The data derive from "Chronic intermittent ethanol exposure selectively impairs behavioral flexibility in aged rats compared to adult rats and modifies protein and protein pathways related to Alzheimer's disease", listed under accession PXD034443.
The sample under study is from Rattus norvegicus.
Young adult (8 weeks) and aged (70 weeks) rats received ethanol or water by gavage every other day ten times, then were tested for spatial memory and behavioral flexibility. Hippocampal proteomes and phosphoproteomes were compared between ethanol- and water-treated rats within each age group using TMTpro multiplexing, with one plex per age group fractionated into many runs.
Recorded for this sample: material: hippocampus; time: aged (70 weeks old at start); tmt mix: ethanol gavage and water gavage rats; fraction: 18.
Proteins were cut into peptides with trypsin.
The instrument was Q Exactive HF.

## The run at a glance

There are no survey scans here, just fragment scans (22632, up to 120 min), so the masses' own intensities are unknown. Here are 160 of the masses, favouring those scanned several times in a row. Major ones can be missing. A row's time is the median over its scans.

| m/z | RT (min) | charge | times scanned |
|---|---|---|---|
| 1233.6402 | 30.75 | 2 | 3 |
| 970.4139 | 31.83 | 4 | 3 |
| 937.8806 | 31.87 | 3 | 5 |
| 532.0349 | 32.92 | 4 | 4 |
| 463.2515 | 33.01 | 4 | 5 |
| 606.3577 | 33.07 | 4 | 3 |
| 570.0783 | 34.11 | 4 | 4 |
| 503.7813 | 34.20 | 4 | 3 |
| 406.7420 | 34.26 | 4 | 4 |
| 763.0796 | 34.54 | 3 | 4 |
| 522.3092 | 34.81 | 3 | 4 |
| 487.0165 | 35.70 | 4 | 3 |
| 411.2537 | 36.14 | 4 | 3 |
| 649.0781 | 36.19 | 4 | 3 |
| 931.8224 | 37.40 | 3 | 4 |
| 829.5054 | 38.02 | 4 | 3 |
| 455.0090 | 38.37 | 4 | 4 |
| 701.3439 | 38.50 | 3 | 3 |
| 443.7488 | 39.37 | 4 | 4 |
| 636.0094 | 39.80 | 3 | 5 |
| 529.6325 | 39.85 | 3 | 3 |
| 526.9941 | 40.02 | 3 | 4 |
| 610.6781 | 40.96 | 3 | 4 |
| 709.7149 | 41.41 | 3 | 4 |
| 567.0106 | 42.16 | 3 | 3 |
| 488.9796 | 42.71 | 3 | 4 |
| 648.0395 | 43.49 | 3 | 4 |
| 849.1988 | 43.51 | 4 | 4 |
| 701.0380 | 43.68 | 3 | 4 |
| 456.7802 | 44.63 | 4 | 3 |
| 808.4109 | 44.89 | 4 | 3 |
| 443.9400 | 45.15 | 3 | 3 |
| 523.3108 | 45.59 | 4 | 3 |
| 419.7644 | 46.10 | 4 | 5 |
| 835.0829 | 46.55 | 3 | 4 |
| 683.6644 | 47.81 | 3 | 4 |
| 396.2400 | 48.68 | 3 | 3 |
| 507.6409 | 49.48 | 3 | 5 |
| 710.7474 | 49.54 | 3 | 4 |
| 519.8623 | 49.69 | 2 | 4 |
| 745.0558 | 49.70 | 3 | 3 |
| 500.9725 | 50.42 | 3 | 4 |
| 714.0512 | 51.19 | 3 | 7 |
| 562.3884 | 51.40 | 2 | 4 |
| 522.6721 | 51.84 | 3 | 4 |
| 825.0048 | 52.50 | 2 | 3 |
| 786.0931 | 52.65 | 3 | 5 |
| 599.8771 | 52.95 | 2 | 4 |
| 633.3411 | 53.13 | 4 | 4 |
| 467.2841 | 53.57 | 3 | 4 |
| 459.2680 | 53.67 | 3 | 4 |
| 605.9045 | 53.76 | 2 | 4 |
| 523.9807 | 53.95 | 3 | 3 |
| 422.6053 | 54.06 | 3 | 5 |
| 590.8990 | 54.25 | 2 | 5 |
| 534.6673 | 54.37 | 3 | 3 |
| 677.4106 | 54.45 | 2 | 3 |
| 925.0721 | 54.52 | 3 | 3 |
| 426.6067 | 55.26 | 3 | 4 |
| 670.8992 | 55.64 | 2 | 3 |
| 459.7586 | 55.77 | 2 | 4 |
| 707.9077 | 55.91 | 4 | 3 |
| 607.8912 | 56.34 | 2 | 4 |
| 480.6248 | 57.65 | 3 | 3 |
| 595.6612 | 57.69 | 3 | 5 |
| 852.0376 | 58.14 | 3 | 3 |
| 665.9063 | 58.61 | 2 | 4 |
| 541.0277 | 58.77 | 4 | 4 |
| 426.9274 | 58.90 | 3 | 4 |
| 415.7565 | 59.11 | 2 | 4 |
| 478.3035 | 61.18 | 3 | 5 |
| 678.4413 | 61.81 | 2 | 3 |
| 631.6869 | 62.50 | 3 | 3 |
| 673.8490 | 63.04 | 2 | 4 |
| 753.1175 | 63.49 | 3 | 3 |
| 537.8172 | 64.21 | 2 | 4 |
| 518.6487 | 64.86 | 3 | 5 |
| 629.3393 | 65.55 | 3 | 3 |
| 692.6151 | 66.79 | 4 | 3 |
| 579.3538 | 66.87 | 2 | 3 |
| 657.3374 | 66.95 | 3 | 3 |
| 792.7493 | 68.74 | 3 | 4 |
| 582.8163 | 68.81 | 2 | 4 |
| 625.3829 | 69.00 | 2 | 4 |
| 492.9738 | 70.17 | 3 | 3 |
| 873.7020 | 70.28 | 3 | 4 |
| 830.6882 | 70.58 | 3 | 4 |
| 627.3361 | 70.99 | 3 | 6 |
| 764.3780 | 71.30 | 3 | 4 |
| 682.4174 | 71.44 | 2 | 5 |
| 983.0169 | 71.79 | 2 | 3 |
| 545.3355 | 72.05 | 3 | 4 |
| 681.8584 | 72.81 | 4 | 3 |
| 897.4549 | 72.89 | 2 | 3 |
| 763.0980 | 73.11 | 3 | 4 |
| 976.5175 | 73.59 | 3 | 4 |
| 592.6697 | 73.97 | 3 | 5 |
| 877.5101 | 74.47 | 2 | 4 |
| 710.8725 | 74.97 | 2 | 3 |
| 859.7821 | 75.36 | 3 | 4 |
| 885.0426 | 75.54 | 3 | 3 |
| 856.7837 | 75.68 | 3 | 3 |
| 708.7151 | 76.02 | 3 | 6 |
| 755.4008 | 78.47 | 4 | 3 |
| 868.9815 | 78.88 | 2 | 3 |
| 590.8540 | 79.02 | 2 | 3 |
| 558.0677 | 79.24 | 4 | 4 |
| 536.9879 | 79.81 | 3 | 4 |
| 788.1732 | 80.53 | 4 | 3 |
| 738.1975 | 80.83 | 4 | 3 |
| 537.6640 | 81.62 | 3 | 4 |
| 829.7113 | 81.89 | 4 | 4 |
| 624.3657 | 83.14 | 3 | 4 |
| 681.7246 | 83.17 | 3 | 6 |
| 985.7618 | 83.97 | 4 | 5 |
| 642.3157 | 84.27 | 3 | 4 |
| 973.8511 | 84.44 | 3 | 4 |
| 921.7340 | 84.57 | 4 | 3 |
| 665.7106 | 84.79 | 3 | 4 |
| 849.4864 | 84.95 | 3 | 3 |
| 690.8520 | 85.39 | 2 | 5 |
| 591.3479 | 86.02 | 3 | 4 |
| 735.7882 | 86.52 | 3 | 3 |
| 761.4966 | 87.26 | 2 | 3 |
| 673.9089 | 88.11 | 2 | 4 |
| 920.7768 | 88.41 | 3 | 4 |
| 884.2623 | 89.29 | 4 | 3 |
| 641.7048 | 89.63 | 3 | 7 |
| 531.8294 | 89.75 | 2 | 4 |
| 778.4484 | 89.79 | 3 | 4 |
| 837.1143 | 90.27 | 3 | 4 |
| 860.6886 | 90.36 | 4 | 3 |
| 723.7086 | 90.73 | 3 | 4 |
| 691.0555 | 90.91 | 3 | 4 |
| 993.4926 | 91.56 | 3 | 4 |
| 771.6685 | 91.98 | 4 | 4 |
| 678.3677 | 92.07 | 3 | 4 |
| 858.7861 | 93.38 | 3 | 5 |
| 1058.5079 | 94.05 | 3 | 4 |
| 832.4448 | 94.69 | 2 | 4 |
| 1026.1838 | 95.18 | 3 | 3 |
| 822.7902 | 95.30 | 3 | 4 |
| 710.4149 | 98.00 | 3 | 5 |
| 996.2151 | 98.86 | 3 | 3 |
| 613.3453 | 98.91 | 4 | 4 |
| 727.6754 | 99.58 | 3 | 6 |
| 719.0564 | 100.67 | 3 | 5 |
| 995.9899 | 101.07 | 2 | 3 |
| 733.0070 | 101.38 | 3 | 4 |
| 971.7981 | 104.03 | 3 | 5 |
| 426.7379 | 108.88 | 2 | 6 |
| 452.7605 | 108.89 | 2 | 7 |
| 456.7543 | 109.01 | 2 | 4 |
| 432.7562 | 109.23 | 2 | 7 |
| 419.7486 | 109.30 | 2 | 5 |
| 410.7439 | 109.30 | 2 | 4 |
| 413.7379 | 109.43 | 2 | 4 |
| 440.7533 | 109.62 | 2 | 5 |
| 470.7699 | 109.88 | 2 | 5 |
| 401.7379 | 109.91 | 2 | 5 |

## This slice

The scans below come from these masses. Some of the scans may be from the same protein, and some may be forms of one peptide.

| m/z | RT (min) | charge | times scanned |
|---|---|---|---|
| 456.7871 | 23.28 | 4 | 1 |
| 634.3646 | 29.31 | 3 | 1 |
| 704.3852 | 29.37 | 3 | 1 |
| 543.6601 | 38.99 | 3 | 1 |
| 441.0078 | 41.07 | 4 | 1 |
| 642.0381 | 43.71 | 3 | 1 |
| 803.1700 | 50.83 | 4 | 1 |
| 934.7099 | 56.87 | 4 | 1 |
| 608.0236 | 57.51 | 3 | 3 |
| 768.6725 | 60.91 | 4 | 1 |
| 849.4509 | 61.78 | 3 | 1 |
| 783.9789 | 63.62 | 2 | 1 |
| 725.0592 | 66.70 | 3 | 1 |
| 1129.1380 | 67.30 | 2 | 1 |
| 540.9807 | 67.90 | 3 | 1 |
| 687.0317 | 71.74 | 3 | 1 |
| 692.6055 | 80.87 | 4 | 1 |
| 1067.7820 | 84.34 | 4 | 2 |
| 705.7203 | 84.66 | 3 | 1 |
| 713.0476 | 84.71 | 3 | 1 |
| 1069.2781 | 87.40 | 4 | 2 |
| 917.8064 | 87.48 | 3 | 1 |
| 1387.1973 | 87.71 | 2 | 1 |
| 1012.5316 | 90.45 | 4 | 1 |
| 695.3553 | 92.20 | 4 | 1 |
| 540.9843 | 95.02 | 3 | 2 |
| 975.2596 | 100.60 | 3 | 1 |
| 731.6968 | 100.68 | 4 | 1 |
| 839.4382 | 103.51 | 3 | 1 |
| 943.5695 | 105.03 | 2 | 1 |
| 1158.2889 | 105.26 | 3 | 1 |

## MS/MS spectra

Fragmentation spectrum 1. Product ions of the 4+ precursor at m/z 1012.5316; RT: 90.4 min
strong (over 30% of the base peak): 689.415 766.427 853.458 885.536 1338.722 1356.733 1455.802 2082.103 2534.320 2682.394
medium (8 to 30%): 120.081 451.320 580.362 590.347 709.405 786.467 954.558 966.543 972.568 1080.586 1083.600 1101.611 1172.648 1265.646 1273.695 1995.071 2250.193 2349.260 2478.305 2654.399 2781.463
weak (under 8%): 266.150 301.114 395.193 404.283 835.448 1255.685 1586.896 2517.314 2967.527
Ranking:
1. (+304.21)-VADVPVSEATTVLGDVHSPAVEGFVGENISGEEK(+304.21) (confident)
From: Microtubule-associated protein 2 (Map2, P15146)
Fragment matches: imm F at 120.081; GEN internal at 301.114; b1 at 404.283; y1 at 451.320; y2 at 580.362; b3 at 590.347; b4 at 689.415; y3 at 709.405; y4 at 766.427; b5 at 786.467; y5-18 at 835.448; y5 at 853.458; b6 at 885.536; b7-18 at 954.558; y6 at 966.543; b7 at 972.568; y7 at 1080.586; b8-18 at 1083.600; b8 at 1101.611; b9 at 1172.648; b10-18 at 1255.685; b10 at 1273.695; b11-18 at 1356.733; b12-18 at 1455.802; b13 at 1586.896; b17 at 1995.071; b18 at 2082.103; b20 at 2250.193; b21 at 2349.260; b22 at 2478.305; b23-18 at 2517.314; a24 at 2654.399; b24 at 2682.394; b25 at 2781.463; b27 at 2967.527

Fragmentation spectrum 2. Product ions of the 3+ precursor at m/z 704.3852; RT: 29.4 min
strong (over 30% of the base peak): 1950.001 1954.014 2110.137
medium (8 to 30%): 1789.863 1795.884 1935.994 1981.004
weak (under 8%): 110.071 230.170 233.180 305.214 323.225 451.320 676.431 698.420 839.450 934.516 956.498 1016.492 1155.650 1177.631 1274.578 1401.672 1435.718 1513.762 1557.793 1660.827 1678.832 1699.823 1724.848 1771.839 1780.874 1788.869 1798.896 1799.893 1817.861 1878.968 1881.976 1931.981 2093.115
Ranking:
1. (+304.21)-ESSK(+304.21)DEEPQK(+304.21) and a sodium ion in place of a proton (+21.982 Da), position not fixed by the fragments (possible)
From: Microtubule-associated protein 2 (Map2, P15146), if the peptide is right
Fragment matches: intact tag at 305.214; y1 at 451.320; y3 at 676.431; y9^2 at 839.450; y5 at 956.498; b5 at 1155.650; b7 at 1435.718; b9 at 1660.827

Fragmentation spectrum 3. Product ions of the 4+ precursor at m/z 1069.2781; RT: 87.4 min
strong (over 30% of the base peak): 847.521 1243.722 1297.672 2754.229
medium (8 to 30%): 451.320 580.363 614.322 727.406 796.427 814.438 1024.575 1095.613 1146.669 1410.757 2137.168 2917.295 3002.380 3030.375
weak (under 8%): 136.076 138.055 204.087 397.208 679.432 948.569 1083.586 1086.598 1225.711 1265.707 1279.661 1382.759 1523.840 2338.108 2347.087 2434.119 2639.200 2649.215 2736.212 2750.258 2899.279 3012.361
Ranking:
1. (+304.21)-GHDLSPLASDILTNTSGSMDEGDDYLPPTTPAVEK(+304.21) + a sodium ion in place of a proton (+21.982 Da) (site open) (possible)
From: Microtubule-associated protein 2 (Map2, P15146), if the peptide is right
Fragment matches: imm Y at 136.076; PPTT internal at 397.208; y1 at 451.320; y2 at 580.363; b3 at 614.322; y3 at 679.432; b4 at 727.406; b5-18 at 796.427; b5 at 814.438; y5 at 847.521; y6 at 948.569; b7 at 1024.575; b8 at 1095.613; y8 at 1146.669; y9-18 at 1225.711; y9 at 1243.722; b10-18 at 1279.661; b10 at 1297.672; a11 at 1382.759; b11 at 1410.757; b12 at 1523.840

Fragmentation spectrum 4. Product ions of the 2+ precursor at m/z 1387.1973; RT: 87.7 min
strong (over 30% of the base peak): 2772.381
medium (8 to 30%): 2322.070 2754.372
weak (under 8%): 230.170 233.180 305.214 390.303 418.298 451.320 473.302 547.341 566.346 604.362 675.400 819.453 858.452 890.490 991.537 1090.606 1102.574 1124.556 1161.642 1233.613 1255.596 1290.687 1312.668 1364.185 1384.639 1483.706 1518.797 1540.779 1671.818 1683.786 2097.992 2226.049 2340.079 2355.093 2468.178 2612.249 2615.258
Ranking:
1. (+304.21)-LEGAGSATVAEVEMPFYEDK(+304.21) with a sodium ion in place of a proton (+21.982 Da) (unlocalised) (probable)
From: Microtubule-associated protein 2 (Map2, P15146)
Fragment matches: intact tag at 305.214; a1 at 390.303; b1 at 418.298; y1 at 451.320; b2 at 547.341; y2 at 566.346; b3 at 604.362; b4 at 675.400; b6 at 819.453; y4 at 858.452; b7 at 890.490; b8 at 991.537; b9 at 1090.606; y6 at 1102.574; b10 at 1161.642; y7 at 1233.613; b11 at 1290.687; y8 at 1384.639; y9 at 1483.706; b13 at 1540.779; b14 at 1671.818; y11 at 1683.786

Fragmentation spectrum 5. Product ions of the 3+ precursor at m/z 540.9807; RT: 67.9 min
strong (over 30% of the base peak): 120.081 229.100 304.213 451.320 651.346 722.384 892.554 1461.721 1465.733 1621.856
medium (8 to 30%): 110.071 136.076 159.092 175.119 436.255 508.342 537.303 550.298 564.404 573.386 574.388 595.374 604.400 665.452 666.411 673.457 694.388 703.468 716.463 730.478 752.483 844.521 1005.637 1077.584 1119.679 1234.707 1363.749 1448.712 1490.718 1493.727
Ranking:
1. (+304.21)-MTNAFSTLK(+304.21) (confident)
From: inorganic diphosphatase (Ppa1, A0A8I6AI23)
Fragment matches: imm F at 120.081; b1 at 436.255; y1 at 451.320; b2 at 537.303; y2 at 564.404; b3 at 651.346; y3 at 665.452; a4 at 694.388; b4 at 722.384; y4 at 752.483

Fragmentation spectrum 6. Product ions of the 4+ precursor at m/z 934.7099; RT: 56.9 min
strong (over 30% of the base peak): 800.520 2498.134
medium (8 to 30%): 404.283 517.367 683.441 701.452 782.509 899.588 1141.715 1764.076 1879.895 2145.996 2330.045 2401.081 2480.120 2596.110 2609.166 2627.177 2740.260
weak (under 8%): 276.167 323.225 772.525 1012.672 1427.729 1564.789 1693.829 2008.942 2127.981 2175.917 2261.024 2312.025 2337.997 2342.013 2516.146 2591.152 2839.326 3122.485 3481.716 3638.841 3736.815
Ranking: unidentified

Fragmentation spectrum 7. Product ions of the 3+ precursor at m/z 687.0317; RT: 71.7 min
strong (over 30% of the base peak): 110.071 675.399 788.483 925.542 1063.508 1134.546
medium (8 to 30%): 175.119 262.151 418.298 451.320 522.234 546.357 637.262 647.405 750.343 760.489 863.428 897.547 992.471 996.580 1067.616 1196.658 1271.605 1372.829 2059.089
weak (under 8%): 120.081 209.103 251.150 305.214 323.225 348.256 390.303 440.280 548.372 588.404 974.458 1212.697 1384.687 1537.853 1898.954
Ranking:
1. (+304.21)-IQELHAAEILDMESR (confident)
From: A-kinase anchoring protein 9 (Akap9, A0A0G2K548)
Fragment matches: imm H at 110.071; y1 at 175.119; HA internal at 209.103; LH internal at 251.150; y2 at 262.151; intact tag at 305.214; a1 at 390.303; b1 at 418.298; y4 at 522.234; b2 at 546.357; y5 at 637.262; a3 at 647.405; b3 at 675.399; y6 at 750.343; a4 at 760.489; b4 at 788.483; y7 at 863.428; a5 at 897.547; b5 at 925.542; y8-18 at 974.458; y8 at 992.471; b6 at 996.580; y9 at 1063.508; b7 at 1067.616; y10 at 1134.546; b8 at 1196.658; y11 at 1271.605; y12 at 1384.687; b11 at 1537.853; precursor at 2059.089

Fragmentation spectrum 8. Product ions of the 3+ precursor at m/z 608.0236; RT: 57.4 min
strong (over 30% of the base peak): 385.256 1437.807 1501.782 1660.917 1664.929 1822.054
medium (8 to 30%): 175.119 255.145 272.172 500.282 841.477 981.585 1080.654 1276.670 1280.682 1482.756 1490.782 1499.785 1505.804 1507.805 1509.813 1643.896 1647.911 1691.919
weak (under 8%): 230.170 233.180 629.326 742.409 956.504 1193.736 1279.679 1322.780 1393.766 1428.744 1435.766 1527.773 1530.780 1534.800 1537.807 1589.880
Ranking:
1. (+304.21)-EK(+304.21)DVLEDIPR (confident)
From: Microtubule-associated protein 2 (Map2, P15146)
Fragment matches: y1 at 175.119; y2-17 at 255.145; y2 at 272.172; y3 at 385.256; y4 at 500.282; y5 at 629.326; y6 at 742.409; y7 at 841.477; y8 at 956.504; b3 at 981.585; b4 at 1080.654; b5 at 1193.736; b6 at 1322.780; b7 at 1437.807; precursor at 1822.054

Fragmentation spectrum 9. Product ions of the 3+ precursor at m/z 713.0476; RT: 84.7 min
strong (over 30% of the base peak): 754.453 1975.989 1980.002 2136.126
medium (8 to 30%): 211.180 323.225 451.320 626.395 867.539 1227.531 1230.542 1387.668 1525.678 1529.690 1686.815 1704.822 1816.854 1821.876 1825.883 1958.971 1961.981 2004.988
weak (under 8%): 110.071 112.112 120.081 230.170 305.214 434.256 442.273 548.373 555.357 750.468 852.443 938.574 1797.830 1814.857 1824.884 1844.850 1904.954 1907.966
Ranking: no reliable match

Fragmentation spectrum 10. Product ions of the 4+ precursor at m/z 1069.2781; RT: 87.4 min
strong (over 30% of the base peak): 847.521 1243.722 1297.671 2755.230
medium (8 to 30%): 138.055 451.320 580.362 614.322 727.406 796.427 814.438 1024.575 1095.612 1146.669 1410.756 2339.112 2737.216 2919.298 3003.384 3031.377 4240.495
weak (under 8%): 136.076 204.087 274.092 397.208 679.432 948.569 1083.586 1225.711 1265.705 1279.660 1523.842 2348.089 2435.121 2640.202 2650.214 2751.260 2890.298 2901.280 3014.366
Ranking:
1. (+304.21)-GHDLSPLASDILTNTSGSMDEGDDYLPPTTPAVEK(+304.21) with a sodium ion in place of a proton (+21.982 Da) (unlocalised) (probable)
From: Microtubule-associated protein 2 (Map2, P15146)
Fragment matches: imm Y at 136.076; PPTT internal at 397.208; y1 at 451.320; y2 at 580.362; b3 at 614.322; y3 at 679.432; b4 at 727.406; b5-18 at 796.427; b5 at 814.438; y5 at 847.521; y6 at 948.569; b7 at 1024.575; b8 at 1095.612; y8 at 1146.669; y9-18 at 1225.711; y9 at 1243.722; b10-18 at 1279.660; b10 at 1297.671; b11 at 1410.756; b12 at 1523.842; b20 at 2339.112; y19 at 2348.089; y20 at 2435.121; b23 at 2640.202; y22 at 2650.214; b24-18 at 2737.216; y23 at 2751.260; b24 at 2755.230; b25-17 at 2901.280; a26 at 3003.384; b26-17 at 3014.366; b26 at 3031.377

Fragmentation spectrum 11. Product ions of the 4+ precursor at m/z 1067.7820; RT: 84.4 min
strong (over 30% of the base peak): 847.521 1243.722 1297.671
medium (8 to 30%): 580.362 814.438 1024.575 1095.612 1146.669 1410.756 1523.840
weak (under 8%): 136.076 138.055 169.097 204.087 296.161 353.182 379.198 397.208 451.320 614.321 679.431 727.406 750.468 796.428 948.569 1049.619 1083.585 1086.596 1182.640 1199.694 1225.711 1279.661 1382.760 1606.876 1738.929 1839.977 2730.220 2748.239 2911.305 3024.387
Against scan 10, this peptide measures about 5.98 Da lighter. Shared peaks include that scan's b12, y1, y2, y3, y5, y6, y8 and y9.
Ranking:
1. (+304.21)-GHDLSPLASDILTNTSGSM(+15.99)DEGDDYLPPTTPAVEK(+304.21) (confident)
From: Microtubule-associated protein 2 (Map2, P15146)
Fragment matches: imm Y at 136.076; PA internal at 169.097; PPT internal at 296.161; PPTT internal at 397.208; y1 at 451.320; y2 at 580.362; b3 at 614.321; y3 at 679.431; b4 at 727.406; y4 at 750.468; b5-18 at 796.428; b5 at 814.438; y5 at 847.521; y6 at 948.569; b7 at 1024.575; y7 at 1049.619; b8 at 1095.612; y8 at 1146.669; b9 at 1182.640; y9-18 at 1225.711; y9 at 1243.722; b10-18 at 1279.661; b10 at 1297.671; a11 at 1382.760; b11 at 1410.756; b12 at 1523.840; b13-18 at 1606.876; b14 at 1738.929; b15 at 1839.977

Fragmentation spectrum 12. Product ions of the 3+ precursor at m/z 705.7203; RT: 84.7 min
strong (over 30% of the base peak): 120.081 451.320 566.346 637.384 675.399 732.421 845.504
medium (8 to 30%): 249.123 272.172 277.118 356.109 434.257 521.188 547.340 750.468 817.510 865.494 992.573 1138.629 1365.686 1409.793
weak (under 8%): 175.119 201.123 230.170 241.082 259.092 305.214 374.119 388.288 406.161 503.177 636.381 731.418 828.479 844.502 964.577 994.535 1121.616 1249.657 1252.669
Ranking:
1. (+304.21)-EIQGLFEEDIADK(+304.21) (confident)
From: Microtubule-associated protein 2 (Map2, P15146)
Fragment matches: imm F at 120.081; EE-18 internal at 241.082; FE-28 internal at 249.123; EE internal at 259.092; FE internal at 277.118; intact tag at 305.214; EED-18 internal at 356.109; EED internal at 374.119; FEE internal at 406.161; b1 at 434.257; y1 at 451.320; FEED internal at 521.188; b2 at 547.340; y2 at 566.346; y3 at 637.384; b3 at 675.399; b4 at 732.421; y4 at 750.468; a5 at 817.510; b5-17 at 828.479; b5 at 845.504; y5 at 865.494; a6 at 964.577; b6 at 992.573; y6 at 994.535; b7 at 1121.616; b9 at 1365.686

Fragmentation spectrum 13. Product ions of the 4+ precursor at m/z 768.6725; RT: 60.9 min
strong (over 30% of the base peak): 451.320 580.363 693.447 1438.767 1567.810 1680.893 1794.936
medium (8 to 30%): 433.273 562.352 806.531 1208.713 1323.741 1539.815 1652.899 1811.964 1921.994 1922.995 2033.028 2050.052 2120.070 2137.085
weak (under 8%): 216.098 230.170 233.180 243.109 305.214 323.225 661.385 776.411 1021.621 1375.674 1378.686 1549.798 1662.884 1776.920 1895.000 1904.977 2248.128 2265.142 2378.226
Ranking:
1. (+304.21)-QLDDK(+304.21)DDEINQQSQLIEK(+304.21) (confident)
From: Kinesin heavy chain isoform 5A (Kif5a, Q6QLM7)
Fragment matches: QS internal at 216.098; NQ internal at 243.109; intact tag at 305.214; b1 at 433.273; y1 at 451.320; y2-18 at 562.352; y2 at 580.363; b3 at 661.385; y3 at 693.447; b4 at 776.411; y4 at 806.531; y6 at 1021.621; b5 at 1208.713; b6 at 1323.741; b7 at 1438.767; a8 at 1539.815; b8-18 at 1549.798; b8 at 1567.810; a9 at 1652.899; b9-18 at 1662.884; b9 at 1680.893; b10-18 at 1776.920; b10 at 1794.936; a11 at 1895.000; b11-18 at 1904.977; b11 at 1922.995; b12-18 at 2033.028; b13-18 at 2120.070; b14-18 at 2248.128

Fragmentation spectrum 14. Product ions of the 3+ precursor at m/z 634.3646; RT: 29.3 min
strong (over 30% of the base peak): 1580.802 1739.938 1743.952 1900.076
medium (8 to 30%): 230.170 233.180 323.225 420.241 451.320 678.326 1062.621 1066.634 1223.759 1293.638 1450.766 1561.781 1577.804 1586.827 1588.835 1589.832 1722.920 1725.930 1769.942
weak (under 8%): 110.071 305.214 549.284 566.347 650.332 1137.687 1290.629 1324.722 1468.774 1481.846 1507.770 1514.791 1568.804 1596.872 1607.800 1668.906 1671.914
Ranking:
1. (+304.21)-DEEPQK(+304.21)DK(+304.21) (confident)
From: Microtubule-associated protein 2 (Map2, P15146)
Fragment matches: intact tag at 305.214; b1 at 420.241; y1 at 451.320; b2 at 549.284; y2 at 566.347; a3 at 650.332; b3 at 678.326; y5 at 1223.759; b7 at 1450.766; y7 at 1481.846

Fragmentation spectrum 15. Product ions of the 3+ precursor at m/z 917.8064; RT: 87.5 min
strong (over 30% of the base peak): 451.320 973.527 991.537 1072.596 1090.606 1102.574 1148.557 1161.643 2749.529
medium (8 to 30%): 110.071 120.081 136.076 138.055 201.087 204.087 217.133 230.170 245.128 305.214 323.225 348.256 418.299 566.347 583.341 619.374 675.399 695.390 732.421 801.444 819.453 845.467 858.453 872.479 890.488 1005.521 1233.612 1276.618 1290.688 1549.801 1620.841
Relative to scan 4, this peptide measures about 21.98 Da lighter. Recurring here: scan 4's b9, b10, b11, y1, y2, y4, y6 and y7.
Ranking:
1. (+304.21)-LEGAGSATVAEVEMPFYEDK(+304.21) (confident)
From: Microtubule-associated protein 2 (Map2, P15146)
Fragment matches: imm F at 120.081; imm Y at 136.076; AE internal at 201.087; PF-28 internal at 217.133; PF internal at 245.128; intact tag at 305.214; b1 at 418.299; y1 at 451.320; y2 at 566.347; b4 at 675.399; y3 at 695.390; b5 at 732.421; b6-18 at 801.444; b6 at 819.453; y4 at 858.453; b7-18 at 872.479; b7 at 890.488; b8-18 at 973.527; b8 at 991.537; y5 at 1005.521; b9-18 at 1072.596; b9 at 1090.606; y6 at 1102.574; b10 at 1161.643; y7 at 1233.612; b11 at 1290.688

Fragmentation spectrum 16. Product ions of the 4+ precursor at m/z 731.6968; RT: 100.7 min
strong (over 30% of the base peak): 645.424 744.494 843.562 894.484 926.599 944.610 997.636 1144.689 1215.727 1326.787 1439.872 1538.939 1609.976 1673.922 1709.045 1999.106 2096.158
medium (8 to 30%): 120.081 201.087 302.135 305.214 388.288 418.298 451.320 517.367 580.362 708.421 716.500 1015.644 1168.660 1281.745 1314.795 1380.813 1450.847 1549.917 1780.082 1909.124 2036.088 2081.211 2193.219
Ranking:
1. (+304.21)-IVQVVTAEAVAVLK(+304.21)GEQEK(+304.21) (confident)
From: Microtubule-associated protein 2 (Map2, P15146)
Fragment matches: AE internal at 201.087; TAE internal at 302.135; intact tag at 305.214; b1 at 418.298; y1 at 451.320; b2 at 517.367; y2 at 580.362; b3 at 645.424; y3 at 708.421; a4 at 716.500; b4 at 744.494; b5 at 843.562; y5 at 894.484; b6-18 at 926.599; b6 at 944.610; b7-18 at 997.636; b7 at 1015.644; b8 at 1144.689; b9 at 1215.727; b10 at 1314.795; y6 at 1326.787; y7 at 1439.872; y8 at 1538.939; y9 at 1609.976; y10 at 1709.045; y11 at 1780.082; y12 at 1909.124; y14 at 2081.211

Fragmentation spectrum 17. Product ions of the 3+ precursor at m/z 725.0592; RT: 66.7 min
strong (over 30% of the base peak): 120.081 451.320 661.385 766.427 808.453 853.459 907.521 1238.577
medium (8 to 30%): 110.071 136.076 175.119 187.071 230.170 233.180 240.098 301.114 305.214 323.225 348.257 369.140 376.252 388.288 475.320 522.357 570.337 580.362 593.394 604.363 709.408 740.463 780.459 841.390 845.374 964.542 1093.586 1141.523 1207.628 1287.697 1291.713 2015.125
Relative to scan 1, the neutral mass is about 1873.94 Da lighter. Recurring here: scan 1's y1, y2, y3, y4 and y5. Shifted by that mass: that scan's b20 to 376.252 (b1 here), b21 to 475.320 (b2 here), b22 to 604.363 (b3 here), b24 to 808.453 (b5 here), b25 to 907.521 (b6 here).
Ranking:
1. (+304.21)-AVEGFVGENISGEEK(+304.21) (confident)
From: Microtubule-associated protein 2 (Map2, P15146)
Fragment matches: imm F at 120.081; EG internal at 187.071; GEN internal at 301.114; intact tag at 305.214; a1 at 348.257; b1 at 376.252; y1 at 451.320; b2 at 475.320; y2 at 580.362; b3 at 604.363; b4 at 661.385; y3 at 709.408; y4 at 766.427; a5 at 780.459; b5 at 808.453; y5 at 853.459; b6 at 907.521; b7 at 964.542; b8 at 1093.586; b9 at 1207.628

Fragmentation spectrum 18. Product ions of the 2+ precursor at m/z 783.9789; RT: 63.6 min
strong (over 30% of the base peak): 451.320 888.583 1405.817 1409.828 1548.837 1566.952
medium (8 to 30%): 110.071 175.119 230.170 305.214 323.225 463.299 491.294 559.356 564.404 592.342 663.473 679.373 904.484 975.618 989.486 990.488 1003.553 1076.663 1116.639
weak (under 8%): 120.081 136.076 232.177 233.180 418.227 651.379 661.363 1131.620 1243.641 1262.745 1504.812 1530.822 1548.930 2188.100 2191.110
Ranking:
1. (+304.21)-WTSPQVIK(+304.21) (confident)
From: Multifunctional fusion protein (Aldh4a1, B4F768)
Fragment matches: intact tag at 305.214; y1 at 451.320; a1 at 463.299; b1 at 491.294; y2 at 564.404; b2 at 592.342; a3 at 651.379; b3-18 at 661.363; y3 at 663.473; b3 at 679.373; y5 at 888.583; b5 at 904.484; y6 at 975.618; b6 at 1003.553; y7 at 1076.663; b7 at 1116.639; precursor at 1566.952

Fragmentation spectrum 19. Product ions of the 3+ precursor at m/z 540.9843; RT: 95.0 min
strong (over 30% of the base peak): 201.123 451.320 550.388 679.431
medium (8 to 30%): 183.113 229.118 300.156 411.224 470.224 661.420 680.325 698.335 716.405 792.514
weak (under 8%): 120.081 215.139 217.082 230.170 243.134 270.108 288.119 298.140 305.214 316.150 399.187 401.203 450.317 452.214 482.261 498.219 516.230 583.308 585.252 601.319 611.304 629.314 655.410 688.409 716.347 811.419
Ranking: unidentified

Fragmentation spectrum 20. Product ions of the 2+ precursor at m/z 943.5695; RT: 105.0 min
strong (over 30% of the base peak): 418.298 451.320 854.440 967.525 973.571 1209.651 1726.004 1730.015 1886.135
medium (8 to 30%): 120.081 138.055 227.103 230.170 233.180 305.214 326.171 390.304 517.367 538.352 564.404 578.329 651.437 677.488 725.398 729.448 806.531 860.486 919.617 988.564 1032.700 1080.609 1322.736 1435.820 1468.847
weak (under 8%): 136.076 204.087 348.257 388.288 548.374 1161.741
Ranking:
1. (+304.21)-IC(+57.02)FELLELLK(+304.21) (confident)
From: Splicing factor 3B subunit 1 (Sf3b1, G3V7T6)
Fragment matches: imm F at 120.081; intact tag at 305.214; a1 at 390.304; b1 at 418.298; y1 at 451.320; y2 at 564.404; b2 at 578.329; y3 at 677.488; b3 at 725.398; y4 at 806.531; b4 at 854.440; y5 at 919.617; b5 at 967.525; y6 at 1032.700; b6 at 1080.609; y7 at 1161.741; b7 at 1209.651; b8 at 1322.736; b9 at 1435.820; y9 at 1468.847; precursor at 1886.135

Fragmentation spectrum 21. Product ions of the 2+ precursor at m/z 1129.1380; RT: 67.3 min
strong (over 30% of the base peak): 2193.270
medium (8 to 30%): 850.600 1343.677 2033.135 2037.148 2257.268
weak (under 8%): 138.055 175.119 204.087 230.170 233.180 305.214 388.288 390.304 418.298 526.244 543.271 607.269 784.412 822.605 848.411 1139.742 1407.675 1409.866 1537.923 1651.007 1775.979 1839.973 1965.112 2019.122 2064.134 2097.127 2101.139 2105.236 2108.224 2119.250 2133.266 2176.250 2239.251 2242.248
Ranking:
1. (+304.21)-LK(+304.21)PGYLEQLPGMM(+15.99)R (possible)
2. (+304.21)-LK(+304.21)PGYLEQLPGM(+15.99)MR (possible)
The site of the modification is ambiguous.
From: Glutathione S-transferase Mu 7 (Gstm7, P08009)
Fragment matches (first sequence): y1 at 175.119; intact tag at 305.214; a1 at 390.304; b1 at 418.298; y5-64 at 543.271; y5 at 607.269; y7-64 at 784.412; a2 at 822.605; y7 at 848.411; b2 at 850.600; y12-64 at 1343.677; y12 at 1407.675; b7 at 1409.866; b8 at 1537.923; b9 at 1651.007; y13-64 at 1775.979; y13 at 1839.973; precursor at 2257.268

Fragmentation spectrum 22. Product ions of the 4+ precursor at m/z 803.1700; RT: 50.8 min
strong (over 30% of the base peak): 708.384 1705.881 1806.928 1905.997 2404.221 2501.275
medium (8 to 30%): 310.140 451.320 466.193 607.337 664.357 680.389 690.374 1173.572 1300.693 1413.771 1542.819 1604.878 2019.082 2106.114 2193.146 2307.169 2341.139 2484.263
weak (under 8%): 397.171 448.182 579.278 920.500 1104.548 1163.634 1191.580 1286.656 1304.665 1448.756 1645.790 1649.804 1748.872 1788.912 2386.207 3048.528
Ranking:
1. (+304.21)-STGGTPPDSSLVTYELHSRPEQDK(+304.21) (confident)
From: Dynactin subunit 2 (Dctn2, Q6AYH5)
Fragment matches: PPD internal at 310.140; PPDS internal at 397.171; y1 at 451.320; b4 at 607.337; a5 at 680.389; b5-18 at 690.374; b5 at 708.384; y5 at 920.500; b9 at 1104.548; y7 at 1163.634; b10-18 at 1173.572; b10 at 1191.580; b11-18 at 1286.656; y8 at 1300.693; b11 at 1304.665; y9 at 1413.771; y10 at 1542.819; y11 at 1705.881; y12-18 at 1788.912; y12 at 1806.928; y13 at 1905.997; y14 at 2019.082; y15 at 2106.114; y16 at 2193.146; y19-18 at 2484.263

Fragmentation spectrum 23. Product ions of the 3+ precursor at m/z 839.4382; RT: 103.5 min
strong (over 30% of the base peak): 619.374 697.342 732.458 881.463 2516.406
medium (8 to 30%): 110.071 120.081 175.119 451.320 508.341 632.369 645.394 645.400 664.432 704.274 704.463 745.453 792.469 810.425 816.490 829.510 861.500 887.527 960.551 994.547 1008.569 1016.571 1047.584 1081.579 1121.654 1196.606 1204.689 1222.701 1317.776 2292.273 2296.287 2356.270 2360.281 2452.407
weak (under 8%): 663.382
Ranking:
1. (+304.21)-SINLPMSC(+57.02)LDSIALGFNFGR (confident)
From: Microtubule-associated protein 2 (Map2, P15146)
Fragment matches: imm F at 120.081; y1 at 175.119; b3 at 619.374; y6 at 697.342; PMSC(+57.02)LD internal at 704.274; a4 at 704.463; b4 at 732.458; y7 at 810.425; b5 at 829.510; y8 at 881.463; b6 at 960.551; y9 at 994.547; b7 at 1047.584; y10 at 1081.579; y11 at 1196.606

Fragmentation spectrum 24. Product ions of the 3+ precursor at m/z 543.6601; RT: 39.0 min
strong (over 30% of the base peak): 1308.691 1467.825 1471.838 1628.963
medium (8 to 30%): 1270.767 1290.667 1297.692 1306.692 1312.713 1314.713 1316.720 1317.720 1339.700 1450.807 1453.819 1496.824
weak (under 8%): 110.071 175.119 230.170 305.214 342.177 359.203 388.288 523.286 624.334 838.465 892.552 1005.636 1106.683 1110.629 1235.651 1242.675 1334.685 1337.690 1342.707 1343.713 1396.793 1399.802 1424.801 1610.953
Ranking:
1. (+304.21)-SMTLTK(+304.21)PSR (probable)
From: Rap guanine nucleotide exchange factor 2 (Rapgef2, F1M386)
Fragment matches: y1 at 175.119; intact tag at 305.214; y3-17 at 342.177; y3 at 359.203; b2 at 523.286; b3 at 624.334; b5 at 838.465; y5 at 892.552; y6 at 1005.636; y7 at 1106.683; b6 at 1270.767; precursor at 1628.963

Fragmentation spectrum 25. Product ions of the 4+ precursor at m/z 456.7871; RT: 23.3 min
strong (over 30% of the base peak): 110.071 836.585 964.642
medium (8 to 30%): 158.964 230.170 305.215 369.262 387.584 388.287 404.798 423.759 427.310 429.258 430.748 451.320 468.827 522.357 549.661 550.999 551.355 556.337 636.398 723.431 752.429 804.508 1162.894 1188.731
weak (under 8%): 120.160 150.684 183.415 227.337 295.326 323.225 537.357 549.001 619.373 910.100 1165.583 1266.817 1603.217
Ranking:
1. (+304.21)-K(+304.21)VQHSNAK(+304.21) (confident)
From: AP-2 complex subunit alpha-2 (Ap2a2, P18484)
Fragment matches: imm H at 110.071; intact tag at 305.215; b1^2 at 369.262; y5^2 at 430.748; y1 at 451.320; y2 at 522.357; b4^2 at 551.355; y3-17 at 619.373; y3 at 636.398; y4 at 723.431; b2 at 836.585; b3 at 964.642; b5 at 1188.731

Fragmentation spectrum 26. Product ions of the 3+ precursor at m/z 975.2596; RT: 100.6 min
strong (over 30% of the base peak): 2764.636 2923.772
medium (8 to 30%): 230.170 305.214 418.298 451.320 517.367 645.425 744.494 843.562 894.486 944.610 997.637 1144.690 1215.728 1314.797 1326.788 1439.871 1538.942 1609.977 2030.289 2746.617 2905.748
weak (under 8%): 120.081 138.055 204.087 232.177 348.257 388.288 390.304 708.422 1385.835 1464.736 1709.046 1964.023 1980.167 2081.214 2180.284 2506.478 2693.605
Same neutral mass as scan 16, at another charge and at about the same time. Shared peaks include that scan's y3, y5, y6, y7, y8, y9, y10 and y14.
Ranking:
1. (+304.21)-IVQVVTAEAVAVLK(+304.21)GEQEK(+304.21) (confident)
From: Microtubule-associated protein 2 (Map2, P15146)
Fragment matches: intact tag at 305.214; a1 at 390.304; b1 at 418.298; y1 at 451.320; b2 at 517.367; b3 at 645.425; y3 at 708.422; b4 at 744.494; b5 at 843.562; y5 at 894.486; b6 at 944.610; b7-18 at 997.637; b8 at 1144.690; b9 at 1215.728; b10 at 1314.797; y6 at 1326.788; b11 at 1385.835; y7 at 1439.871; y8 at 1538.942; y9 at 1609.977; y10 at 1709.046; y13 at 1980.167; b14 at 2030.289; y14 at 2081.214; y15 at 2180.284; y18 at 2506.478; precursor at 2923.772

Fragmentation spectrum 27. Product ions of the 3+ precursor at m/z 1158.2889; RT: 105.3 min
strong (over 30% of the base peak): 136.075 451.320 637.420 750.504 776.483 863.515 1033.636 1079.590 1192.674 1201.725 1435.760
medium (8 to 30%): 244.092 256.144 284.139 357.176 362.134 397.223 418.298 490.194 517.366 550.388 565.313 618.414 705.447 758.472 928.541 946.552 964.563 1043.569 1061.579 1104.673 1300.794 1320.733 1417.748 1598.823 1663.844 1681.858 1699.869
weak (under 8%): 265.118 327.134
Ranking:
1. (+304.21)-IVTSASTDLQDYTYYFVPAPWLSVK(+304.21) (confident)
From: AP-2 complex subunit alpha-2 (Ap2a2, P18484)
Fragment matches: imm Y at 136.075; QD internal at 244.092; PW-28 internal at 256.144; YT internal at 265.118; PW internal at 284.139; YY internal at 327.134; DLQ internal at 357.176; PWL internal at 397.223; b1 at 418.298; y1 at 451.320; b2 at 517.366; y2 at 550.388; PAPWL internal at 565.313; b3 at 618.414; y3 at 637.420; b4 at 705.447; y4 at 750.504; b5-18 at 758.472; b5 at 776.483; b6 at 863.515; b7-18 at 946.552; b7 at 964.563; y6 at 1033.636; b8-18 at 1061.579; b8 at 1079.590; y7 at 1104.673; b9 at 1192.674; y8 at 1201.725; y9 at 1300.794; b10 at 1320.733; b11-18 at 1417.748; b11 at 1435.760; b12 at 1598.823; b13-18 at 1681.858; b13 at 1699.869

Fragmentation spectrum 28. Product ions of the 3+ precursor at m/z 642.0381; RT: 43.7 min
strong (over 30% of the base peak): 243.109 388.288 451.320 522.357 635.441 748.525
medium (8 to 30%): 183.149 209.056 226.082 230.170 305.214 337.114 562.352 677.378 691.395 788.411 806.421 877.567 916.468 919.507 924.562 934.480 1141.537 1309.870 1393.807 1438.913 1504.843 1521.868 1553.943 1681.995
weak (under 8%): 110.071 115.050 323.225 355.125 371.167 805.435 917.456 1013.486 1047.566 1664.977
Ranking:
1. NQQDEK(+304.21)ELLAK(+304.21) (confident)
From: Microtubule-associated protein 2 (Map2, P15146)
Fragment matches: b2-17 at 226.082; b2 at 243.109; intact tag at 305.214; b3 at 371.167; y1 at 451.320; y2 at 522.357; EK(+304.21) internal at 562.352; y3 at 635.441; DEK(+304.21) internal at 677.378; EK(+304.21)E internal at 691.395; y4 at 748.525; QDEK(+304.21) internal at 805.435; DEK(+304.21)E internal at 806.421; y5 at 877.567; y6 at 1309.870; y7 at 1438.913; y8 at 1553.943; y9-17 at 1664.977; y9 at 1681.995

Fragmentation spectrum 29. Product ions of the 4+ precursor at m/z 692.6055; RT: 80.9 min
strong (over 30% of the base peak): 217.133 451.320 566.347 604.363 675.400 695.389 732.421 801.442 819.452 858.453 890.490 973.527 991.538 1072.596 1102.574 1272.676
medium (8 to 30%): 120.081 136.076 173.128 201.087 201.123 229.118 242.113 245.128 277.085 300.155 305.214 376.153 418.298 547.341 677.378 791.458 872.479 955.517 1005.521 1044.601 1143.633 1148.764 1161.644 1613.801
Relative to scan 15, the neutral mass is about 16.00 Da heavier. Recurring here: that scan's b8, b10, y1, y2, y3, y4, y5 and y6.
Ranking:
1. (+304.21)-LEGAGSATVAEVEM(+15.99)PFYEDK(+304.21) (confident)
From: Microtubule-associated protein 2 (Map2, P15146)
Fragment matches: imm F at 120.081; imm Y at 136.076; TV-28 internal at 173.128; AE internal at 201.087; TV internal at 201.123; PF-28 internal at 217.133; EV internal at 229.118; PF internal at 245.128; EM(+15.99) internal at 277.085; VAE internal at 300.155; intact tag at 305.214; VEM(+15.99) internal at 376.153; b1 at 418.298; y1 at 451.320; b2 at 547.341; y2 at 566.347; b3 at 604.363; b4 at 675.400; y3-18 at 677.378; y3 at 695.389; b5 at 732.421; a6 at 791.458; b6-18 at 801.442; b6 at 819.452; y4 at 858.453; b7-18 at 872.479; b7 at 890.490; b8-18 at 973.527; b8 at 991.538; y5 at 1005.521; b9-18 at 1072.596; y6 at 1102.574; b10-18 at 1143.633; b10 at 1161.644; b11-18 at 1272.676; y11-64 at 1613.801

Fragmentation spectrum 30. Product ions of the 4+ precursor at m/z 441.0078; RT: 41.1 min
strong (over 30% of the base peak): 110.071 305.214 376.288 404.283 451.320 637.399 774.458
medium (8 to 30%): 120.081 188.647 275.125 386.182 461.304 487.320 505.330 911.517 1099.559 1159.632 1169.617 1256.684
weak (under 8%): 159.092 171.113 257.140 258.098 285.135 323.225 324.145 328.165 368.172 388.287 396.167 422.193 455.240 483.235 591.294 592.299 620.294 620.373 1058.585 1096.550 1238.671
Ranking:
1. (+304.21)-VTPTFHHWK(+304.21) (confident)
From: Sprouty-related protein with EVH-1 domain 1 (Spred1, A6HP93)
Fragment matches: imm H at 110.071; imm F at 120.081; imm W at 159.092; FH-28 internal at 257.140; HH internal at 275.125; FH internal at 285.135; intact tag at 305.214; HW internal at 324.145; TFH-18 internal at 368.172; a1 at 376.288; TFH internal at 386.182; b1 at 404.283; FHH internal at 422.193; y1 at 451.320; PTFH internal at 483.235; b2-18 at 487.320; b2 at 505.330; PTFHH internal at 620.294; y2-17 at 620.373; y2 at 637.399; y3 at 774.458; y4 at 911.517; y5 at 1058.585; y6 at 1159.632; y7-18 at 1238.671; y7 at 1256.684

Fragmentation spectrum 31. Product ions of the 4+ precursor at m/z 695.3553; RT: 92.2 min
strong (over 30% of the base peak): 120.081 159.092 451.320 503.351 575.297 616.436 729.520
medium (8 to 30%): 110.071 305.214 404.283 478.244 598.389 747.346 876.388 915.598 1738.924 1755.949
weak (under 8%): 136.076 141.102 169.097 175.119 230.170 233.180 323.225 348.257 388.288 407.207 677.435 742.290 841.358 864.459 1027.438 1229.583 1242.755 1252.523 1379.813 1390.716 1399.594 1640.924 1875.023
Ranking:
1. (+304.21)-VVLLWVNNHFNDFEGDPAMTR (confident)
From: Rap guanine nucleotide exchange factor 2 (Rapgef2, F1M386)
Fragment matches: imm H at 110.071; imm F at 120.081; PA-28 internal at 141.102; imm W at 159.092; PA internal at 169.097; y1 at 175.119; intact tag at 305.214; b1 at 404.283; y3 at 407.207; y4 at 478.244; b2 at 503.351; y5 at 575.297; b3 at 616.436; b4 at 729.520; y7 at 747.346; y8 at 876.388; b5 at 915.598; b8 at 1242.755; y11 at 1252.523; b9 at 1379.813; y12 at 1399.594; b11 at 1640.924; b12-17 at 1738.924; b12 at 1755.949

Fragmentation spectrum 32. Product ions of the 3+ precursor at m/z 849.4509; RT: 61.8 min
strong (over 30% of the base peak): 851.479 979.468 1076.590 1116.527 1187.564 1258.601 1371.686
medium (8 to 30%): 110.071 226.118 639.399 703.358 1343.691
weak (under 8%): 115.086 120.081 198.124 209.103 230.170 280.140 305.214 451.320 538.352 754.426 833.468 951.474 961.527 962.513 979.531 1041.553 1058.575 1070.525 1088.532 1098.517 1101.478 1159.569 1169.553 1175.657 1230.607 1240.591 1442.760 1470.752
Ranking:
1. (+304.21)-PGEDFEHAALVPQPDTSK(+304.21) (confident)
From: Microtubule-associated protein 2 (Map2, P15146)
Fragment matches: imm H at 110.071; imm F at 120.081; PQ-28 internal at 198.124; HA internal at 209.103; PQ internal at 226.118; HAA internal at 280.140; intact tag at 305.214; y1 at 451.320; y2 at 538.352; y3 at 639.399; b4 at 703.358; y4 at 754.426; y5-18 at 833.468; y5 at 851.479; a6 at 951.474; y6-18 at 961.527; y6-17 at 962.513; b6 at 979.468; y6 at 979.531; y7-18 at 1058.575; y7 at 1076.590; a7 at 1088.532; b7-18 at 1098.517; b7 at 1116.527; a8 at 1159.569; b8-18 at 1169.553; y8 at 1175.657; b8 at 1187.564; a9 at 1230.607; b9-18 at 1240.591; b9 at 1258.601; a10 at 1343.691; b10 at 1371.686; a11 at 1442.760; b11 at 1470.752

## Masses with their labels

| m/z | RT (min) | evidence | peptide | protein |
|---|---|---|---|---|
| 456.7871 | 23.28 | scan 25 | (+304.21)-K(+304.21)VQHSNAK(+304.21) | Ap2a2 |
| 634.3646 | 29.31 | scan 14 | (+304.21)-DEEPQK(+304.21)DK(+304.21) | Map2 |
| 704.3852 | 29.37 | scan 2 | (+304.21)-ESSK(+304.21)DEEPQK(+304.21) plus a sodium ion in place of a proton (+21.982 Da), site not determined (only a guess) | Map2, if the peptide is right |
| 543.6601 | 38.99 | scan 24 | (+304.21)-SMTLTK(+304.21)PSR | Rapgef2 |
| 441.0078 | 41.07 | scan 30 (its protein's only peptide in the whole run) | (+304.21)-VTPTFHHWK(+304.21) | Spred1 (rests on one peptide) |
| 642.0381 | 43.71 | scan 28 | NQQDEK(+304.21)ELLAK(+304.21) | Map2 |
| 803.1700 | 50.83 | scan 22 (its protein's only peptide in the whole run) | (+304.21)-STGGTPPDSSLVTYELHSRPEQDK(+304.21) | Dctn2 (rests on one peptide) |
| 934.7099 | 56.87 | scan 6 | unknown | - |
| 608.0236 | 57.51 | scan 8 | (+304.21)-EK(+304.21)DVLEDIPR | Map2 |
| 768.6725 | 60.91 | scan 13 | (+304.21)-QLDDK(+304.21)DDEINQQSQLIEK(+304.21) | Kif5a |
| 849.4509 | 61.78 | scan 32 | (+304.21)-PGEDFEHAALVPQPDTSK(+304.21) | Map2 |
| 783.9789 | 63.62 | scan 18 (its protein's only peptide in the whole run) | (+304.21)-WTSPQVIK(+304.21) | Aldh4a1 (rests on one peptide) |
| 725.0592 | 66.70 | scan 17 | (+304.21)-AVEGFVGENISGEEK(+304.21) | Map2 |
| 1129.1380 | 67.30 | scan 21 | (+304.21)-LK(+304.21)PGYLEQLPGMM(+15.99)R (site uncertain) | Gstm7 |
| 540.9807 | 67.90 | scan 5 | (+304.21)-MTNAFSTLK(+304.21) | Ppa1 |
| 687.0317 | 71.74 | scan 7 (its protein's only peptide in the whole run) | (+304.21)-IQELHAAEILDMESR | Akap9 (rests on one peptide) |
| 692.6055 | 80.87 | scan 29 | (+304.21)-LEGAGSATVAEVEM(+15.99)PFYEDK(+304.21) | Map2 |
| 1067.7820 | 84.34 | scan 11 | (+304.21)-GHDLSPLASDILTNTSGSM(+15.99)DEGDDYLPPTTPAVEK(+304.21) | Map2 |
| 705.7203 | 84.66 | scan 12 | (+304.21)-EIQGLFEEDIADK(+304.21) | Map2 |
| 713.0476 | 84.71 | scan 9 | unknown | - |
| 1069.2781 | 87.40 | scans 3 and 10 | (+304.21)-GHDLSPLASDILTNTSGSMDEGDDYLPPTTPAVEK(+304.21) with a sodium ion in place of a proton (+21.982 Da); the site is not settled | Map2 |
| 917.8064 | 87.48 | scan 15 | (+304.21)-LEGAGSATVAEVEMPFYEDK(+304.21) | Map2 |
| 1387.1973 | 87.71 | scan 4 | (+304.21)-LEGAGSATVAEVEMPFYEDK(+304.21), carrying a sodium ion in place of a proton (+21.982 Da) at an undetermined site | Map2 |
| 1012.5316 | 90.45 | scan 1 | (+304.21)-VADVPVSEATTVLGDVHSPAVEGFVGENISGEEK(+304.21) | Map2 |
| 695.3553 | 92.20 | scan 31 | (+304.21)-VVLLWVNNHFNDFEGDPAMTR | Rapgef2 |
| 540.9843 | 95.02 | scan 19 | unknown | - |
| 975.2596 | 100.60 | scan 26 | (+304.21)-IVQVVTAEAVAVLK(+304.21)GEQEK(+304.21) | Map2 |
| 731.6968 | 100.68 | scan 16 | (+304.21)-IVQVVTAEAVAVLK(+304.21)GEQEK(+304.21) | Map2 |
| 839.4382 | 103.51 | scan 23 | (+304.21)-SINLPMSC(+57.02)LDSIALGFNFGR | Map2 |
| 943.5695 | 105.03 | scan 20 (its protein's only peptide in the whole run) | (+304.21)-IC(+57.02)FELLELLK(+304.21) | Sf3b1 (rests on one peptide) |
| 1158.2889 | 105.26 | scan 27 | (+304.21)-IVTSASTDLQDYTYYFVPAPWLSVK(+304.21) | Ap2a2 |

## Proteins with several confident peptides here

- Scans 1, 4, 8, 10, 11, 12, 14, 15, 16, 17, 23, 26, 28, 29 and 32: 11 peptides of Microtubule-associated protein 2 (Map2, P15146). These scans cover residues 94-112, 188-205, 294-303, 369-376, 380-413, 532-544, 547-566, 613-623 and 704-758 of its 1861 residues. Scans 2 and 3 may belong here too.
- Scans 24 and 31: 2 peptides of Rap guanine nucleotide exchange factor 2 (Rapgef2, F1M386). These scans cover residues 332-352 and 385-393 of its 1496 residues.
- Scans 25 and 27: 2 peptides of AP-2 complex subunit alpha-2 (Ap2a2, P18484). These scans cover residues 236-260 and 298-305 of its 938 residues.